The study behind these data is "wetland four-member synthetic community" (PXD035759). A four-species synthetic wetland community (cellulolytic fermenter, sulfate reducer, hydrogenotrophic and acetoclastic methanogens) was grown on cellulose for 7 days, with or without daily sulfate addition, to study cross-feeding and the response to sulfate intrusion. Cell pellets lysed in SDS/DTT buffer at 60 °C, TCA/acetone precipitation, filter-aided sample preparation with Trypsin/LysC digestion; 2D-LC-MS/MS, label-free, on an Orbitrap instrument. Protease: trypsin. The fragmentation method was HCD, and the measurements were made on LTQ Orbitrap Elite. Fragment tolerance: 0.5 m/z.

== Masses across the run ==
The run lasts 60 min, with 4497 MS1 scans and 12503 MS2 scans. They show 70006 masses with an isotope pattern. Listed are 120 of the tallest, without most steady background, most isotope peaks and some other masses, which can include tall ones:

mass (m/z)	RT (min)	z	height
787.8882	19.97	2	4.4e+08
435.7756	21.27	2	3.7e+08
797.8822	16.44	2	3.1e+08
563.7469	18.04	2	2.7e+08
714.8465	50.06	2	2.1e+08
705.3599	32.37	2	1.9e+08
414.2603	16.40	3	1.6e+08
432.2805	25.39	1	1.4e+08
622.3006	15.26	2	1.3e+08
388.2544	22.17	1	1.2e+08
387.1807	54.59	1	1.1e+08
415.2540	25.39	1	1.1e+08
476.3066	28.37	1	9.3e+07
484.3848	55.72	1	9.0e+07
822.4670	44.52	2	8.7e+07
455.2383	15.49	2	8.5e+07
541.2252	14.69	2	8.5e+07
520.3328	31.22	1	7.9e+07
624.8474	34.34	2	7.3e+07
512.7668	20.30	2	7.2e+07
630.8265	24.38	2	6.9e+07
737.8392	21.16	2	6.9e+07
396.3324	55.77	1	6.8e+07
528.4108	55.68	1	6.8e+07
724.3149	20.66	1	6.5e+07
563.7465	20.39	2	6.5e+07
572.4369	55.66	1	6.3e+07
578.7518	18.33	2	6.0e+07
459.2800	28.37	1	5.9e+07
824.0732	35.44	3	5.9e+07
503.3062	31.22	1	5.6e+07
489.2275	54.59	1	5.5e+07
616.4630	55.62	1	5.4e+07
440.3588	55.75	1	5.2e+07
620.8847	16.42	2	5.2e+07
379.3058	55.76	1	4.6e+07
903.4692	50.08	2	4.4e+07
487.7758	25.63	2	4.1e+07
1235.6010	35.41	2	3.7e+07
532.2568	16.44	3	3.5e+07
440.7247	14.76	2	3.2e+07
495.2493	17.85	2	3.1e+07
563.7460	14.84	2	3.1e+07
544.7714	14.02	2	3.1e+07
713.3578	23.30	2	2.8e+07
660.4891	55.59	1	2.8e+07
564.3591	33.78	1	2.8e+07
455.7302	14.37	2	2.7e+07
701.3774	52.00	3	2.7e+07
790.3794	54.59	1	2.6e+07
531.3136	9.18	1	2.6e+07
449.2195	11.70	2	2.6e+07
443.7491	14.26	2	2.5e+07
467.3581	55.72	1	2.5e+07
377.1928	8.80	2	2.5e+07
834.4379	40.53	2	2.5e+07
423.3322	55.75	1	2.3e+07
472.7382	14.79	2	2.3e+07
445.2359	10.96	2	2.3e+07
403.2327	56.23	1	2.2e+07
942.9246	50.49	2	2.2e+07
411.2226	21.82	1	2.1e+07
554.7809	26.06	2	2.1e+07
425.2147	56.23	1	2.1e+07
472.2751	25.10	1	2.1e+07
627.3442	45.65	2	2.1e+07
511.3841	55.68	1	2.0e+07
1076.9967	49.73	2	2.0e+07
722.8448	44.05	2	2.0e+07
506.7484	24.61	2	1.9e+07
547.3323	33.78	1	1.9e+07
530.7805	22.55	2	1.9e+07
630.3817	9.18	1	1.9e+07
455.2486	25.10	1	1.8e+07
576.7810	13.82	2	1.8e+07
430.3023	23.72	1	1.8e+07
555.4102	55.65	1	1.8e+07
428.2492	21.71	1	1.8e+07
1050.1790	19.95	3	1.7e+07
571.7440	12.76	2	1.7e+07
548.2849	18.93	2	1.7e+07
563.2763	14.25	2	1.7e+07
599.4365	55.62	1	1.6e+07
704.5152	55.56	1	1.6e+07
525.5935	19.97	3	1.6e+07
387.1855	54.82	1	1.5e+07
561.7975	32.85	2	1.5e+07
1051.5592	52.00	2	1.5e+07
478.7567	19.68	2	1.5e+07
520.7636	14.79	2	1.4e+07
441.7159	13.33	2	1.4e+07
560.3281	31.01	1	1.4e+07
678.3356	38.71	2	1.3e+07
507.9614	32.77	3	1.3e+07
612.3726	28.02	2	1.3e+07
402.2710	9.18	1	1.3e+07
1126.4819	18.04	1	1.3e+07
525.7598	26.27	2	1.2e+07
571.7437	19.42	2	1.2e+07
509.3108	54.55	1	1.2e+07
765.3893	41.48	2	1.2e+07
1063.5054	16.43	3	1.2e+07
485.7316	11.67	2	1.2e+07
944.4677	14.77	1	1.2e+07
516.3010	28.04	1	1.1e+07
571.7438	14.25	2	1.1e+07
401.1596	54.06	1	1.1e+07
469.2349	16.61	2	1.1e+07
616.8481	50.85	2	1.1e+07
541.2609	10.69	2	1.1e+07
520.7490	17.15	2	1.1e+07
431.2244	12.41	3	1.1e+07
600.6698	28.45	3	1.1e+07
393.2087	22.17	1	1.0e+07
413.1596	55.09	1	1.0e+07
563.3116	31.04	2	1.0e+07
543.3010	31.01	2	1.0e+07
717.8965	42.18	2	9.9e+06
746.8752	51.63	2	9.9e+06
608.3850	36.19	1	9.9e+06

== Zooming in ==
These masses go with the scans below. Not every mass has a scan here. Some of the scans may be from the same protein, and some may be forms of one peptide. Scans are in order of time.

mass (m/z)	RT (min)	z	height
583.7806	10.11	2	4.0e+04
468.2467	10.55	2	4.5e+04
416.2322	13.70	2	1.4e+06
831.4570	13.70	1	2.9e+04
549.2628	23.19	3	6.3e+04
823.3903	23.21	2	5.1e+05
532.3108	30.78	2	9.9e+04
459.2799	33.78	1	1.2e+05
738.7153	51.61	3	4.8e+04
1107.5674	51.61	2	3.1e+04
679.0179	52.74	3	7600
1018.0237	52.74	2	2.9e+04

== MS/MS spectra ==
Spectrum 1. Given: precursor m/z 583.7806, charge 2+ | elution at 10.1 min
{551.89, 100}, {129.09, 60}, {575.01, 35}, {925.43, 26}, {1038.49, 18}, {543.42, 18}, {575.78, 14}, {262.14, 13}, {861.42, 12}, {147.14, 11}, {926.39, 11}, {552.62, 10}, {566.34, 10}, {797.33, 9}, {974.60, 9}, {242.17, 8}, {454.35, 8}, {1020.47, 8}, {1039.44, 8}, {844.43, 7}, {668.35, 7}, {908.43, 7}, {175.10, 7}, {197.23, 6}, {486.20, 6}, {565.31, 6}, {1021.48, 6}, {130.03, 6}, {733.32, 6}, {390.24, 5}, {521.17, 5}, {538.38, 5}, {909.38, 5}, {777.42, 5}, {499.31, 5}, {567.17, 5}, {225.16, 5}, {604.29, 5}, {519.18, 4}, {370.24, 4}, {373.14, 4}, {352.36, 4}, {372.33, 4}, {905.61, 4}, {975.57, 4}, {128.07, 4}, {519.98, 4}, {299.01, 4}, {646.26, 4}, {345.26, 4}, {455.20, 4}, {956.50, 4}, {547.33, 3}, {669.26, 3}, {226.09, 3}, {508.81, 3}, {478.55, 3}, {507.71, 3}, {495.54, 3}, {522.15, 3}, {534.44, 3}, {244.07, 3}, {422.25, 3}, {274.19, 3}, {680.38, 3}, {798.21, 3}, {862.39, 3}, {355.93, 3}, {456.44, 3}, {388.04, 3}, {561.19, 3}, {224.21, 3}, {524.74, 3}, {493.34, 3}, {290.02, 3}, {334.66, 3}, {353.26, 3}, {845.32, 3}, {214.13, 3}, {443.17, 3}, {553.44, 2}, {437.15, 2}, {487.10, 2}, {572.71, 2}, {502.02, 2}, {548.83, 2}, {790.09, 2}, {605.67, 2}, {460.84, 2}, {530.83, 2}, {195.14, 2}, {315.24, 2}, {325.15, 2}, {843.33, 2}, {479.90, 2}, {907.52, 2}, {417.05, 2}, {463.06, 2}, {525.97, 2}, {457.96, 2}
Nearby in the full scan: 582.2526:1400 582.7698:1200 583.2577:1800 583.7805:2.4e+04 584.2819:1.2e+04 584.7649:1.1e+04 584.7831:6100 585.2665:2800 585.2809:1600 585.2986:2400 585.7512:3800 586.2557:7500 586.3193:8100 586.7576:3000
Fragment assignments: 147.14 is y_1 +K, 262.14 is y_2 +D, 390.24 is y_3 +Q, 521.17 is y_4 +M, 668.35 is y_5 +M(ox), 797.33 is y_6 +E, 925.43 is y_7 +Q, 1038.49 is y_8 +I, 242.17 is b_2 +KI, 370.24 is b_3 +Q, 499.31 is b_4 +E, 646.26 is b_5 +M(ox), 777.42 is b_6 +M, 129.09 is y_1-H2O, 454.35 is y_7-H2O^2+, 224.21 is b_2-H2O, 225.16 is b_2-NH3, 214.13 is a_2, 575.01 is precursor-H2O^2+, 669.26 is y_5 M+1, 798.21 is y_6 M+1, 926.39 is y_7 M+1, 1039.44 is y_8 M+1
Assignment: KIQEM(ox)MQDK
Reliability: 0.95
Alternatives: none close
Protein: Membrane trafficking protein (Ccel_0358, B8I5S6)

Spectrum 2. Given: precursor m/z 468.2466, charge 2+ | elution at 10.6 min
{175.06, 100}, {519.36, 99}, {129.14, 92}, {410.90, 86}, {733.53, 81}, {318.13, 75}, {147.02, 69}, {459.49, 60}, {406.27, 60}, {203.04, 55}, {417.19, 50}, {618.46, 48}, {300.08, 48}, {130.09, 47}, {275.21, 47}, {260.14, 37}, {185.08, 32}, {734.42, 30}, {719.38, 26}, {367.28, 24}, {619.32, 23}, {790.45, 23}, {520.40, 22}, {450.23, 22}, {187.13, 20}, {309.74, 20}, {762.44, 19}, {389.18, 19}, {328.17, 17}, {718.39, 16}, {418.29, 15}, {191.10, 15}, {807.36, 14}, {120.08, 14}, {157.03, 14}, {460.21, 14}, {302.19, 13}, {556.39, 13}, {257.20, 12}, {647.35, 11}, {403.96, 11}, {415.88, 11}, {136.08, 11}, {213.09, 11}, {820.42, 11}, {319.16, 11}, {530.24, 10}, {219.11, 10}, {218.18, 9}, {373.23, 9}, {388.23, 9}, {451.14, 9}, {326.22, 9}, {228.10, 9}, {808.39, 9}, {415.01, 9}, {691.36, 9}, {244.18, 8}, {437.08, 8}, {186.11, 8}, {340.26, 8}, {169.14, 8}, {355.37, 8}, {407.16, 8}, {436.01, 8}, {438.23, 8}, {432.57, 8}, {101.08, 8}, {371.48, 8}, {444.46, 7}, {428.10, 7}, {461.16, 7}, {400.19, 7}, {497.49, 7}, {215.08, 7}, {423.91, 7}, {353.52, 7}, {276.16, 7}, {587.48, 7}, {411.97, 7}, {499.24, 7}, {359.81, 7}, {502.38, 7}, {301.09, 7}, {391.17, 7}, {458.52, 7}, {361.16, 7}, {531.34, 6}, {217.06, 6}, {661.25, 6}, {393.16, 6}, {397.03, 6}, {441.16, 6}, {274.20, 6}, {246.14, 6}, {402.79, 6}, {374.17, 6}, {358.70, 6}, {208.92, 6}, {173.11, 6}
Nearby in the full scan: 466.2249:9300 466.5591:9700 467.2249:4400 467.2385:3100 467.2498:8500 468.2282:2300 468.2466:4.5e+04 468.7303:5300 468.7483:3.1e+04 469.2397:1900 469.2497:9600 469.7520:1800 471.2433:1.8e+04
Fragment assignments: 147.02 is y_1 +K, 275.21 is y_2 +K, 406.27 is y_3 +M, 519.36 is y_4 +I, 260.14 is y_4^2+, 618.46 is y_5 +V, 309.74 is y_5^2+, 733.53 is y_6 +D, 367.28 is y_6^2+, 820.42 is y_7 +S, 410.90 is y_7^2+, 203.04 is b_2 +DS, 318.13 is b_3 +D, 417.19 is b_4 +V, 530.24 is b_5 +I, 661.25 is b_6 +M, 129.14 is y_1-H2O, 257.20 is y_2-H2O, 388.23 is y_3-H2O, 502.38 is y_4-NH3, 185.08 is b_2-H2O, 300.08 is b_3-H2O, 175.06 is a_2, 389.18 is a_4 or y_3-NH3, 459.49 is precursor-H2O^2+, 407.16 is y_3 M+1, 418.29 is b_4 M+1, 520.40 is y_4 M+1, 619.32 is y_5 M+1, 734.42 is y_6 M+1
Assignment: DSDVIMKK
Reliability: 0.99
Alternatives: none close
Protein: Membrane trafficking protein (Ccel_0358, B8I5S6)

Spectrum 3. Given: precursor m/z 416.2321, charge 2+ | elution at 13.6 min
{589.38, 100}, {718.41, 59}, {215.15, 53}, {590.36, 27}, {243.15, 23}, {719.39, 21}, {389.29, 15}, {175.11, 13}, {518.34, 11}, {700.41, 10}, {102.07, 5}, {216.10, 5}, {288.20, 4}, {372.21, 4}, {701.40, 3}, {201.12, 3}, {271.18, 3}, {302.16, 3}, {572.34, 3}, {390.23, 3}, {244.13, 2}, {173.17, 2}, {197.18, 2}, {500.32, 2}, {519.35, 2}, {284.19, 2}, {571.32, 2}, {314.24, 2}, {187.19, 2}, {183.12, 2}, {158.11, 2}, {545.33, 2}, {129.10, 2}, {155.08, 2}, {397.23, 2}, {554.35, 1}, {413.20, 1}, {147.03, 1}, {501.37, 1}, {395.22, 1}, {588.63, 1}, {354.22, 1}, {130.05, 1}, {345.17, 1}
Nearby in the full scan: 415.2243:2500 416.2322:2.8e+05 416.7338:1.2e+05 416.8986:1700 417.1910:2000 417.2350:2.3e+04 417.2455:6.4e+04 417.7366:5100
Fragment assignments: 175.11 is y_1 +R, 288.20 is y_2 +L, 389.29 is y_3 +T, 518.34 is y_4 +E, 589.38 is y_5 +A, 718.41 is y_6 +E, 243.15 is b_2 +IE, 271.18 is y_2-NH3, 372.21 is y_3-NH3, 500.32 is y_4-H2O, 572.34 is y_5-NH3, 700.41 is y_6-H2O, 215.15 is a_2, 390.23 is y_3 M+1, 519.35 is y_4 M+1, 590.36 is y_5 M+1, 719.39 is y_6 M+1
Assignment: IEAETLR
Reliability: 0.99
Alternatives: none close
Protein: S-methyl-5-thioribose kinase (Ccel_1288, B8I0R9)

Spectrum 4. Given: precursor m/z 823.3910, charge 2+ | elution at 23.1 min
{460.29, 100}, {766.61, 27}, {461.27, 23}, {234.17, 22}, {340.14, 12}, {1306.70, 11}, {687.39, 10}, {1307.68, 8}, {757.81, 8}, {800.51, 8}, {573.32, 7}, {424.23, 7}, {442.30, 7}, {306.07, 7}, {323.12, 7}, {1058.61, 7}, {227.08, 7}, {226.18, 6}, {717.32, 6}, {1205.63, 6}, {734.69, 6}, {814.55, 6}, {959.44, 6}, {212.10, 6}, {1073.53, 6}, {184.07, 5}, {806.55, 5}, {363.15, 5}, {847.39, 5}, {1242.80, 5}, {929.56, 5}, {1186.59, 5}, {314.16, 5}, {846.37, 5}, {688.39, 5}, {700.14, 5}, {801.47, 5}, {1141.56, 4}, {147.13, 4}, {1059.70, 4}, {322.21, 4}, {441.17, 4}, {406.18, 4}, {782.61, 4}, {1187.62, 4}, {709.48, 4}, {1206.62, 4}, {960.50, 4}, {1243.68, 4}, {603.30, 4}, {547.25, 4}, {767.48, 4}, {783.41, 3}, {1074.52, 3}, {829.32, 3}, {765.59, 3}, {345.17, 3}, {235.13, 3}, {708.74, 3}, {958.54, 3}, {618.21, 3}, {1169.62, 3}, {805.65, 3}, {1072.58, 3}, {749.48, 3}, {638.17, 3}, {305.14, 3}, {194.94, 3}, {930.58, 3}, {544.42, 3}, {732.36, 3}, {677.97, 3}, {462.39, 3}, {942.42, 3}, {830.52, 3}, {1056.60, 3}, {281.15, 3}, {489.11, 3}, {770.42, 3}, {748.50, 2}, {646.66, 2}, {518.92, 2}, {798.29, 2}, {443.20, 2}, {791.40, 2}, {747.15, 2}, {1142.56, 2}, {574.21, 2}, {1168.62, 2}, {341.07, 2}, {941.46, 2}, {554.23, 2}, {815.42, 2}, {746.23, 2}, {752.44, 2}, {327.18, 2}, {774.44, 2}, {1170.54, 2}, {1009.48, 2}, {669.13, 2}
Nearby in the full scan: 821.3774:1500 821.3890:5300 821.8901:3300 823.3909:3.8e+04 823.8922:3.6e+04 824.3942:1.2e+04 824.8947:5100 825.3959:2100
Fragment assignments: 147.13 is y_1 +K, 234.17 is y_2 +S, 363.15 is y_3 +E, 460.29 is y_4 +P, 573.32 is y_5 +I, 687.39 is y_6 +N, 800.51 is y_7 +I, 929.56 is y_8 +E, 1058.61 is y_9 +E, 1205.63 is y_10 +M(ox), 1306.70 is y_11 +T, 766.61 is y_13^2+ +PQ, 212.10 is b_2 +NP, 340.14 is b_3 +Q, 441.17 is b_4 +T, 717.32 is b_6 +M(ox)E, 846.37 is b_7 +E, 959.44 is b_8 +I, 1073.53 is b_9 +N, 1186.59 is b_10 +I, 345.17 is y_3-H2O, 442.30 is y_4-H2O, 322.21 is b_3-H2O, 323.12 is b_3-NH3, 424.23 is b_4-NH3, 829.32 is b_7-NH3, 941.46 is b_8-H2O, 942.42 is b_8-NH3, 1168.62 is b_10-H2O, 1169.62 is b_10-NH3, 184.07 is a_2, 461.27 is y_4 M+1, 574.21 is y_5 M+1, 688.39 is y_6 M+1, 801.47 is y_7 M+1, 930.58 is y_8 M+1, 960.50 is b_8 M+1, 1059.70 is y_9 M+1, 1074.52 is b_9 M+1, 1170.54 is b_10-NH3 M+1, 1206.62 is y_10 M+1, 1307.68 is y_11 M+1
Assignment: NPQTM(ox)EEINIPESK
Reliability: 0.99
Alternatives: none close
Protein: Histone family protein DNA-binding protein (Ccel_3085, B8I051)

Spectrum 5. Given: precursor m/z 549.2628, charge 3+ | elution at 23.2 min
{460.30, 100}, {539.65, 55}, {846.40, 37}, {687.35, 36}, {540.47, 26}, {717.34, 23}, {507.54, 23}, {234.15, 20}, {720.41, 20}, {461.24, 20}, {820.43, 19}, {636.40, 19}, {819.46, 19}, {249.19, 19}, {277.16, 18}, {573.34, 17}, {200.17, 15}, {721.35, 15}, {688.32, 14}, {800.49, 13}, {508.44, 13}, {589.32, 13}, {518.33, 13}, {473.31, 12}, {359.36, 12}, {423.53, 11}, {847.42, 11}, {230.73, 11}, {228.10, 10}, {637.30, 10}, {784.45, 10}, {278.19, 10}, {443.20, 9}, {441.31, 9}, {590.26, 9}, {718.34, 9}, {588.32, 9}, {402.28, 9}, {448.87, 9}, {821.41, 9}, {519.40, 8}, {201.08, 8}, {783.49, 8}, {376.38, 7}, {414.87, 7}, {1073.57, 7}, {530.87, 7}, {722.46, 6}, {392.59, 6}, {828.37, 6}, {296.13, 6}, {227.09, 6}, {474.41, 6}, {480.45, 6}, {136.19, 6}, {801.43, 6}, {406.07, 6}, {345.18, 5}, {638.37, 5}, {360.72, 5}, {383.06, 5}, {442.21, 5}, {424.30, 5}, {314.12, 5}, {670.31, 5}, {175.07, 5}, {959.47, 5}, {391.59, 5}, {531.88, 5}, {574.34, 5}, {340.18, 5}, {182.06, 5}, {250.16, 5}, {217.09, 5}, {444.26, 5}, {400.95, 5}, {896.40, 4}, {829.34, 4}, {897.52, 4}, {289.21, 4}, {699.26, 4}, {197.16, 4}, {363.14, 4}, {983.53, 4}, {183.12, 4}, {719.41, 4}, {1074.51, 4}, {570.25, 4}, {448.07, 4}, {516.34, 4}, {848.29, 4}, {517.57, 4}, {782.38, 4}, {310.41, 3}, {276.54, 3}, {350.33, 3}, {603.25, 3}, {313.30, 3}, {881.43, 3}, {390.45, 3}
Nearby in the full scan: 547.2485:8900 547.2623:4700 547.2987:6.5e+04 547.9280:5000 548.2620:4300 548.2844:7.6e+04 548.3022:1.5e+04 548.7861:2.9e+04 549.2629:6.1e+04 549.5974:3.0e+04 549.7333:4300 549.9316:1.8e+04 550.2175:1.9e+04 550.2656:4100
Same neutral mass as scan 4, at another charge and at about the same time. Shared peaks include that scan's b_8, b_9, y_2, y_3, y_4, y_5, y_6 and y_7.
Fragment assignments: 234.15 is y_2 +SK, 363.14 is y_3 +E, 460.30 is y_4 +P, 230.73 is y_4^2+, 573.34 is y_5 +I, 687.35 is y_6 +N, 800.49 is y_7 +I, 400.95 is y_7^2+, 340.18 is b_3 +NPQ, 441.31 is b_4 +T, 588.32 is b_5 +M(ox), 717.34 is b_6 +E, 359.36 is b_6^2+, 846.40 is b_7 +E, 959.47 is b_8 +I, 1073.57 is b_9 +N, 345.18 is y_3-H2O, 443.20 is y_4-NH3, 570.25 is b_5-H2O, 828.37 is b_7-H2O, 461.24 is y_4 M+1, 574.34 is y_5 M+1, 688.32 is y_6 M+1, 718.34 is b_6 M+1, 801.43 is y_7 M+1, 847.42 is b_7 M+1, 1074.51 is b_9 M+1
Assignment: NPQTM(ox)EEINIPESK
Reliability: 0.99
Alternatives: none close
Protein: Histone family protein DNA-binding protein (Ccel_3085, B8I051)

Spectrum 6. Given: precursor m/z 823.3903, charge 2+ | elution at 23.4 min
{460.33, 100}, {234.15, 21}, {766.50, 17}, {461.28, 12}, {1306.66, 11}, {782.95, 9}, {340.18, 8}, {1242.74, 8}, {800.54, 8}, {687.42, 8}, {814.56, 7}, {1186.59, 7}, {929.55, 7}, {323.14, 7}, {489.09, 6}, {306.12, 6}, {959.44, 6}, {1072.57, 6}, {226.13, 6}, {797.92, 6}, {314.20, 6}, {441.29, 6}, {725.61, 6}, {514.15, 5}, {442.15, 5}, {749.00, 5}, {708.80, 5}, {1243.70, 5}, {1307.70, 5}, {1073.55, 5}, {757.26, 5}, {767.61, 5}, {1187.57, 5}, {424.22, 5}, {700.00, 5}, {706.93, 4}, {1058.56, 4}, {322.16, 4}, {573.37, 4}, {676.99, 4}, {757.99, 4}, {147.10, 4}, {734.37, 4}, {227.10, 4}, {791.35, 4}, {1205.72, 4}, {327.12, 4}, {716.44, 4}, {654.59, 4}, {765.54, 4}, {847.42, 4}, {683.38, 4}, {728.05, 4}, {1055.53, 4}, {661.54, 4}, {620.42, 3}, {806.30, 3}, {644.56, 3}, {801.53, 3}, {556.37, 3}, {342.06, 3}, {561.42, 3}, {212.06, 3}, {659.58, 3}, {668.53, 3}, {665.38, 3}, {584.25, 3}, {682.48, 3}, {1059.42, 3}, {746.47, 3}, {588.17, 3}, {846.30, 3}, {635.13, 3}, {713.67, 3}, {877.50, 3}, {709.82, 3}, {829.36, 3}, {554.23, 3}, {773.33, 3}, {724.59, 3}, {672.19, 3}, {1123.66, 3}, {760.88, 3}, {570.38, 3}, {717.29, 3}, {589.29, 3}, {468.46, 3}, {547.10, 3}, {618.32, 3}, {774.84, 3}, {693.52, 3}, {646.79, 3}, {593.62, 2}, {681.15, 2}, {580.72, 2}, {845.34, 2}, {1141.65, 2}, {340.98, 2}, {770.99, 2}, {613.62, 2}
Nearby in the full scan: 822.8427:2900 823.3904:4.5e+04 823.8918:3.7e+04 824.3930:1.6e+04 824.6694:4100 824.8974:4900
The same neutral mass as scan 5, in a different charge state and at about the same time. Shared peaks include scan 5's b_7, b_8, b_9, y_2, y_4, y_5, y_6 and y_7.
Fragment assignments: 147.10 is y_1 +K, 234.15 is y_2 +S, 460.33 is y_4 +PE, 573.37 is y_5 +I, 687.42 is y_6 +N, 800.54 is y_7 +I, 929.55 is y_8 +E, 1058.56 is y_9 +E, 1205.72 is y_10 +M(ox), 1306.66 is y_11 +T, 766.50 is y_13^2+ +PQ, 212.06 is b_2 +NP, 340.18 is b_3 +Q, 441.29 is b_4 +T, 846.30 is b_7 +M(ox)EE, 959.44 is b_8 +I, 1073.55 is b_9 +N, 1186.59 is b_10 +I, 556.37 is y_5-NH3, 322.16 is b_3-H2O, 323.14 is b_3-NH3, 424.22 is b_4-NH3, 829.36 is b_7-NH3, 1055.53 is b_9-H2O, 461.28 is y_4 M+1, 801.53 is y_7 M+1, 1059.42 is y_9 M+1, 1307.70 is y_11 M+1
Assignment: NPQTM(ox)EEINIPESK
Reliability: 0.99
Alternatives: none close
Protein: Histone family protein DNA-binding protein (Ccel_3085, B8I051)

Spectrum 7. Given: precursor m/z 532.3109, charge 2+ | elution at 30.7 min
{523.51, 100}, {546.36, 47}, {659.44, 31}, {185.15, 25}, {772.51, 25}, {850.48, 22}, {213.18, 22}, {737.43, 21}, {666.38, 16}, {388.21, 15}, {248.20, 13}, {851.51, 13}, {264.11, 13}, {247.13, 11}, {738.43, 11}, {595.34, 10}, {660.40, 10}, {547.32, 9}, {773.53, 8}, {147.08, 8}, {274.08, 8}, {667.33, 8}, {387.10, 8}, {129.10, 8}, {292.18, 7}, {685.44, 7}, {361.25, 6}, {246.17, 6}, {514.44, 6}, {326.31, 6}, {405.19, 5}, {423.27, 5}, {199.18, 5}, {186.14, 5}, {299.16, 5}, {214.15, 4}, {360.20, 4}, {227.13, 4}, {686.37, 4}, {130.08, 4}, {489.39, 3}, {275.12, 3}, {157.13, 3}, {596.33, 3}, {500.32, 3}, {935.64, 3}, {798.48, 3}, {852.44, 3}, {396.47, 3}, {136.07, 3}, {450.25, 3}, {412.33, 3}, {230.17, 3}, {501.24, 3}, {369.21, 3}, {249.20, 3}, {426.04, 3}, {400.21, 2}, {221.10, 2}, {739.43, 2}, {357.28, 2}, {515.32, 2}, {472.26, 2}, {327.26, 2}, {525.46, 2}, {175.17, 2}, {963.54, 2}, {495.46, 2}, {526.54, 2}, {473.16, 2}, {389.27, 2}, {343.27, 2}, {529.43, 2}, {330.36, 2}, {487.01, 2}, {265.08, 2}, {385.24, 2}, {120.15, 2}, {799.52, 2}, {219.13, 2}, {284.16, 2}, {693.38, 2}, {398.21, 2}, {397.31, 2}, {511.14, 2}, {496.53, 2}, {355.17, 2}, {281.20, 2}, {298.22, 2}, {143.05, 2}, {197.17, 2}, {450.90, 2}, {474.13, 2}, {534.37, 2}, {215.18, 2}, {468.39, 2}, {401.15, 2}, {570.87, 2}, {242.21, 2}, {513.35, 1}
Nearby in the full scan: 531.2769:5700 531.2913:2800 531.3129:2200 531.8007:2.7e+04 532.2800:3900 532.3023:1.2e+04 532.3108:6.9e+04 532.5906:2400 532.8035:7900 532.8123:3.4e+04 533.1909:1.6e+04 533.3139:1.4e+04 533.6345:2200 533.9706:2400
Fragment assignments: 147.08 is y_1 +K, 248.20 is y_2 +T, 361.25 is y_3 +I, 489.39 is y_4 +Q, 546.36 is y_5 +G, 659.44 is y_6 +L, 772.51 is y_7 +L, 935.64 is y_8 +Y, 292.18 is b_2 +QY, 405.19 is b_3 +L, 129.10 is y_1-H2O, 230.17 is y_2-H2O, 472.26 is y_4-NH3, 274.08 is b_2-H2O, 388.21 is b_3-NH3, 500.32 is b_4-H2O, 685.44 is b_6-H2O, 798.48 is b_7-H2O, 264.11 is a_2, 523.51 is precursor-H2O^2+, 136.07 is imm Y, 389.27 is b_3-NH3 M+1, 547.32 is y_5 M+1, 660.40 is y_6 M+1, 773.53 is y_7 M+1
Assignment: QYLLGQITK
Reliability: 0.99
Alternatives: none close
Protein: Beta-xylanase (Ccel_1230, B8I0L1)

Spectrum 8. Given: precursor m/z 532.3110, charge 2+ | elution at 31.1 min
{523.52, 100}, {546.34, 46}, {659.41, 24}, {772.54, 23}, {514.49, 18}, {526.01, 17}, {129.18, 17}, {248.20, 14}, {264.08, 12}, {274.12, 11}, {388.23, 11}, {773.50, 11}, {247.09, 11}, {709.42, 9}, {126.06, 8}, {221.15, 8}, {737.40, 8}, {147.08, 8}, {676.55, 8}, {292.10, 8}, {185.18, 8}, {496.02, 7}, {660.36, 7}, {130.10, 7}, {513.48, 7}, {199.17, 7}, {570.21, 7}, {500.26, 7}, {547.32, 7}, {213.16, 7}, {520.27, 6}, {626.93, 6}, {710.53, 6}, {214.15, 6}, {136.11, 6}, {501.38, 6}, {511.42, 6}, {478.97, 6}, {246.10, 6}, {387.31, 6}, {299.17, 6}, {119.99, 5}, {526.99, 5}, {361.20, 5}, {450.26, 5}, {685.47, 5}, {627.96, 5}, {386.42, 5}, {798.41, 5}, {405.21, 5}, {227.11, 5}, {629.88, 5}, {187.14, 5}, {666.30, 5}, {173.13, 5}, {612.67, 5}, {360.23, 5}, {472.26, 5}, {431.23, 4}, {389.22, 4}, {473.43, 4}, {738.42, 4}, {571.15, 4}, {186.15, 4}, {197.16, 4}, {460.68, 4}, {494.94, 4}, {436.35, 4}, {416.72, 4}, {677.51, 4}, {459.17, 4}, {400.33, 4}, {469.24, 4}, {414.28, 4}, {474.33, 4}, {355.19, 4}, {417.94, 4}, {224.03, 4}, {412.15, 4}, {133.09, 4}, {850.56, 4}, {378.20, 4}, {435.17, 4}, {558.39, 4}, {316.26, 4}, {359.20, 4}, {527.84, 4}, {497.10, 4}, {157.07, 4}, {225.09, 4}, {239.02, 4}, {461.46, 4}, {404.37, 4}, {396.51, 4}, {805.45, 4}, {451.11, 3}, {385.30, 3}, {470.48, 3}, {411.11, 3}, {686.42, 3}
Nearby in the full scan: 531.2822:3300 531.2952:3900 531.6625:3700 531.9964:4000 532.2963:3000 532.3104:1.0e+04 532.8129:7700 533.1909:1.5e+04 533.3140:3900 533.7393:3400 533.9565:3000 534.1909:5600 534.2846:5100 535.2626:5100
The same precursor as scan 7 and at about the same time. Shared peaks include scan 7's b_2, b_3, y_1, y_2, y_3, y_5, y_6 and y_7.
Fragment assignments: 147.08 is y_1 +K, 248.20 is y_2 +T, 361.20 is y_3 +I, 546.34 is y_5 +GQ, 659.41 is y_6 +L, 772.54 is y_7 +L, 292.10 is b_2 +QY, 405.21 is b_3 +L, 129.18 is y_1-H2O, 472.26 is y_4-NH3, 274.12 is b_2-H2O, 388.23 is b_3-NH3, 500.26 is b_4-H2O, 685.47 is b_6-H2O, 264.08 is a_2, 523.52 is precursor-H2O^2+, 136.11 is imm Y, 660.36 is y_6 M+1, 773.50 is y_7 M+1
Assignment: QYLLGQITK
Reliability: 0.99
Alternatives: none close
Protein: Beta-xylanase (Ccel_1230, B8I0L1)

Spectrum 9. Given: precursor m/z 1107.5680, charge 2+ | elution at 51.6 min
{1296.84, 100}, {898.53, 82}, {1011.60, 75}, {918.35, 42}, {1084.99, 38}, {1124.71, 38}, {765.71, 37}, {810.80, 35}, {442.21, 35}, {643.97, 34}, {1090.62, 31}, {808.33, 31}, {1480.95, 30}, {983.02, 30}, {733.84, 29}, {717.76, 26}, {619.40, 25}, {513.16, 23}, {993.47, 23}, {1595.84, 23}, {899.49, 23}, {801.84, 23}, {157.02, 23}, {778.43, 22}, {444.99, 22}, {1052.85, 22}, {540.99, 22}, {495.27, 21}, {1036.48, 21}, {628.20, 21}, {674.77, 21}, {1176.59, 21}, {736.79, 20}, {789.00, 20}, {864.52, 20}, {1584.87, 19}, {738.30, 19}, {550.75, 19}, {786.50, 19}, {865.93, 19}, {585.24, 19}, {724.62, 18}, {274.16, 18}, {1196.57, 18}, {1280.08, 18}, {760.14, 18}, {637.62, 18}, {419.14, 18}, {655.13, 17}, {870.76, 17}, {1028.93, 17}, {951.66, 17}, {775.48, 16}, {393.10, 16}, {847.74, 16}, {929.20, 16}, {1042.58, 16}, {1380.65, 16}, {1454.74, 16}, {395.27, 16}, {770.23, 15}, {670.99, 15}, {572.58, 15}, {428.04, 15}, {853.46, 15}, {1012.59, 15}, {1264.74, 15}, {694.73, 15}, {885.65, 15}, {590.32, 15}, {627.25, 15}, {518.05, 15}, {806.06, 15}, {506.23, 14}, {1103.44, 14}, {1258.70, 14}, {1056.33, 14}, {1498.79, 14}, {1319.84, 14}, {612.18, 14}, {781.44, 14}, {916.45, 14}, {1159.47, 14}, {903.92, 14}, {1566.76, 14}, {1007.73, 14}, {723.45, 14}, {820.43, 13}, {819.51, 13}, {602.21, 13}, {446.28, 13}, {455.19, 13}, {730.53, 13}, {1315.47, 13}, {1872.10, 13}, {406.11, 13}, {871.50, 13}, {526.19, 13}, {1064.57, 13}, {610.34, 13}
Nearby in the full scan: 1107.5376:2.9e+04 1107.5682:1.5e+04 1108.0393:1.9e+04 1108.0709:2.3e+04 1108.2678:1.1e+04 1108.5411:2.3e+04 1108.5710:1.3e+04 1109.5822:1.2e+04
Fragment assignments: 572.58 is y_6, 730.53 is y_8 +GT, 898.53 is y_10 +PA, 1011.60 is y_11 +L, 1124.71 is y_12 +I, 1296.84 is y_14 +TA, 1480.95 is y_16 +AI, 1595.84 is y_17 +D, 506.23 is b_4, 619.40 is b_5 +L, 918.35 is b_8 +DAI, 1090.62 is b_10 +TA, 442.21 is y_5-NH3, 602.21 is b_5-NH3, 899.49 is y_10 M+1, 1012.59 is y_11 M+1
Assignment: DM(ox)DQLDAITAILPAGTLSGAPK
Reliability: 0.90
Alternatives: none close
Protein: Anthranilate synthase component 1 (trpE, B8I0U7)

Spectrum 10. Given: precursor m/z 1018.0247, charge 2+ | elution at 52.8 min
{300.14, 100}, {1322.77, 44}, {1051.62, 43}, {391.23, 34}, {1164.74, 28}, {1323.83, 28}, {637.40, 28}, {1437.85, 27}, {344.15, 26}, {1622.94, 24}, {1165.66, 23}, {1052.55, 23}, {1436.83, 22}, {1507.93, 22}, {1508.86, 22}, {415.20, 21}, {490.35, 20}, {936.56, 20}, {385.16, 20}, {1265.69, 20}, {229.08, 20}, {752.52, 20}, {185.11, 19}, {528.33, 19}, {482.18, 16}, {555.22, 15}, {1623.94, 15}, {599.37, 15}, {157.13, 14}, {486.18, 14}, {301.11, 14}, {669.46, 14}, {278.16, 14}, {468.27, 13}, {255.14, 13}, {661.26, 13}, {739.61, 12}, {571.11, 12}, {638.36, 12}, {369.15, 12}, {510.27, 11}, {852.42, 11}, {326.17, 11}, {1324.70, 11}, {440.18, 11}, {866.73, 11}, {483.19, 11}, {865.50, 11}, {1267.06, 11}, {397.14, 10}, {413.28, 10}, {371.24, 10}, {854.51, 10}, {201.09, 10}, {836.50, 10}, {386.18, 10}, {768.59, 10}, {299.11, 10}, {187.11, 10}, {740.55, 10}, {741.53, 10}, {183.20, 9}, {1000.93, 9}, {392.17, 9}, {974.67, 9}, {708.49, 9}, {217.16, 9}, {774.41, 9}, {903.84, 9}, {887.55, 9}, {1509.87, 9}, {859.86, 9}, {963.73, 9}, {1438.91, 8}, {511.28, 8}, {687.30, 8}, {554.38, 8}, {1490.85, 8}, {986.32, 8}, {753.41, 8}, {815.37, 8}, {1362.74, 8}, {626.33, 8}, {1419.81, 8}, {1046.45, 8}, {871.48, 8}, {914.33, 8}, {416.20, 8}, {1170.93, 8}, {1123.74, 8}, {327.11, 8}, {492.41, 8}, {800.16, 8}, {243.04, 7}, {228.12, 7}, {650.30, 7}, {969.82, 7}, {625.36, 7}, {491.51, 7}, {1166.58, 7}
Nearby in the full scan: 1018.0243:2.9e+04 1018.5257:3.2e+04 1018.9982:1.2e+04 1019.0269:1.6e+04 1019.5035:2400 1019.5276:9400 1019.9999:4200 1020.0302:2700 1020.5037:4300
Fragment assignments: 278.16 is y_2 +MK, 391.23 is y_3 +L, 490.35 is y_4 +V, 637.40 is y_5 +F, 752.52 is y_6 +D, 865.50 is y_7 +L, 936.56 is y_8 +A, 1051.62 is y_9 +D, 1164.74 is y_10 +I, 1265.69 is y_11 +T, 1322.77 is y_12 +G, 1436.83 is y_13 +N, 1507.93 is y_14 +A, 1622.94 is y_15 +D, 185.11 is b_2 +LA, 300.14 is b_3 +D, 413.28 is b_4 +L, 528.33 is b_5 +D, 599.37 is b_6 +A, 871.48 is b_9 +NGT, 1419.81 is y_13-NH3, 1490.85 is y_14-NH3, 510.27 is b_5-H2O, 854.51 is b_9-NH3, 157.13 is a_2, 392.17 is y_3 M+1, 491.51 is y_4 M+1, 638.36 is y_5 M+1, 1052.55 is y_9 M+1, 1165.66 is y_10 M+1, 1323.83 is y_12 M+1, 1508.86 is y_14 M+1, 1623.94 is y_15 M+1
Assignment: LADLDANGTIDALDFVLMK
Reliability: 0.99
Alternatives: none close
Protein: Beta-xylanase (Ccel_1230, B8I0L1)

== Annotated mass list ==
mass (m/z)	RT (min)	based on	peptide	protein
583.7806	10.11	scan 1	KIQEM(ox)MQDK	Membrane trafficking protein (B8I5S6)
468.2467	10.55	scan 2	DSDVIMKK	Membrane trafficking protein (B8I5S6)
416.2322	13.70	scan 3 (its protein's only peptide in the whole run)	IEAETLR	S-methyl-5-thioribose kinase (B8I0R9) (rests on one peptide)
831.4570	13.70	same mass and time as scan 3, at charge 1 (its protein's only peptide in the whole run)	IEAETLR	S-methyl-5-thioribose kinase (B8I0R9) (rests on one peptide)
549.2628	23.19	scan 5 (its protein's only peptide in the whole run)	NPQTM(ox)EEINIPESK	Histone family protein DNA-binding protein (B8I051) (rests on one peptide)
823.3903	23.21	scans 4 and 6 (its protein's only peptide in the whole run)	NPQTM(ox)EEINIPESK	Histone family protein DNA-binding protein (B8I051) (rests on one peptide)
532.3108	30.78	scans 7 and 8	QYLLGQITK	Beta-xylanase (B8I0L1)
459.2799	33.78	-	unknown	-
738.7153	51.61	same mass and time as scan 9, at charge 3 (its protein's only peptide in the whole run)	DM(ox)DQLDAITAILPAGTLSGAPK	trpE (rests on one peptide)
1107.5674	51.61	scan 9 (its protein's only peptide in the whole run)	DM(ox)DQLDAITAILPAGTLSGAPK	trpE (rests on one peptide)
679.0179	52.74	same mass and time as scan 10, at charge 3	LADLDANGTIDALDFVLMK	Beta-xylanase (B8I0L1)
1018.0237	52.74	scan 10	LADLDANGTIDALDFVLMK	Beta-xylanase (B8I0L1)

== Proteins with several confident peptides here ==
- Scans 1 and 2: 2 peptides of Membrane trafficking protein (Ccel_0358, B8I5S6). These scans cover residues 8-16 and 90-97 of its 104 residues.
- Scans 7, 8 and 10: 2 peptides of Beta-xylanase (Ccel_1230, B8I0L1). These scans cover residues 509-536 of its 541 residues.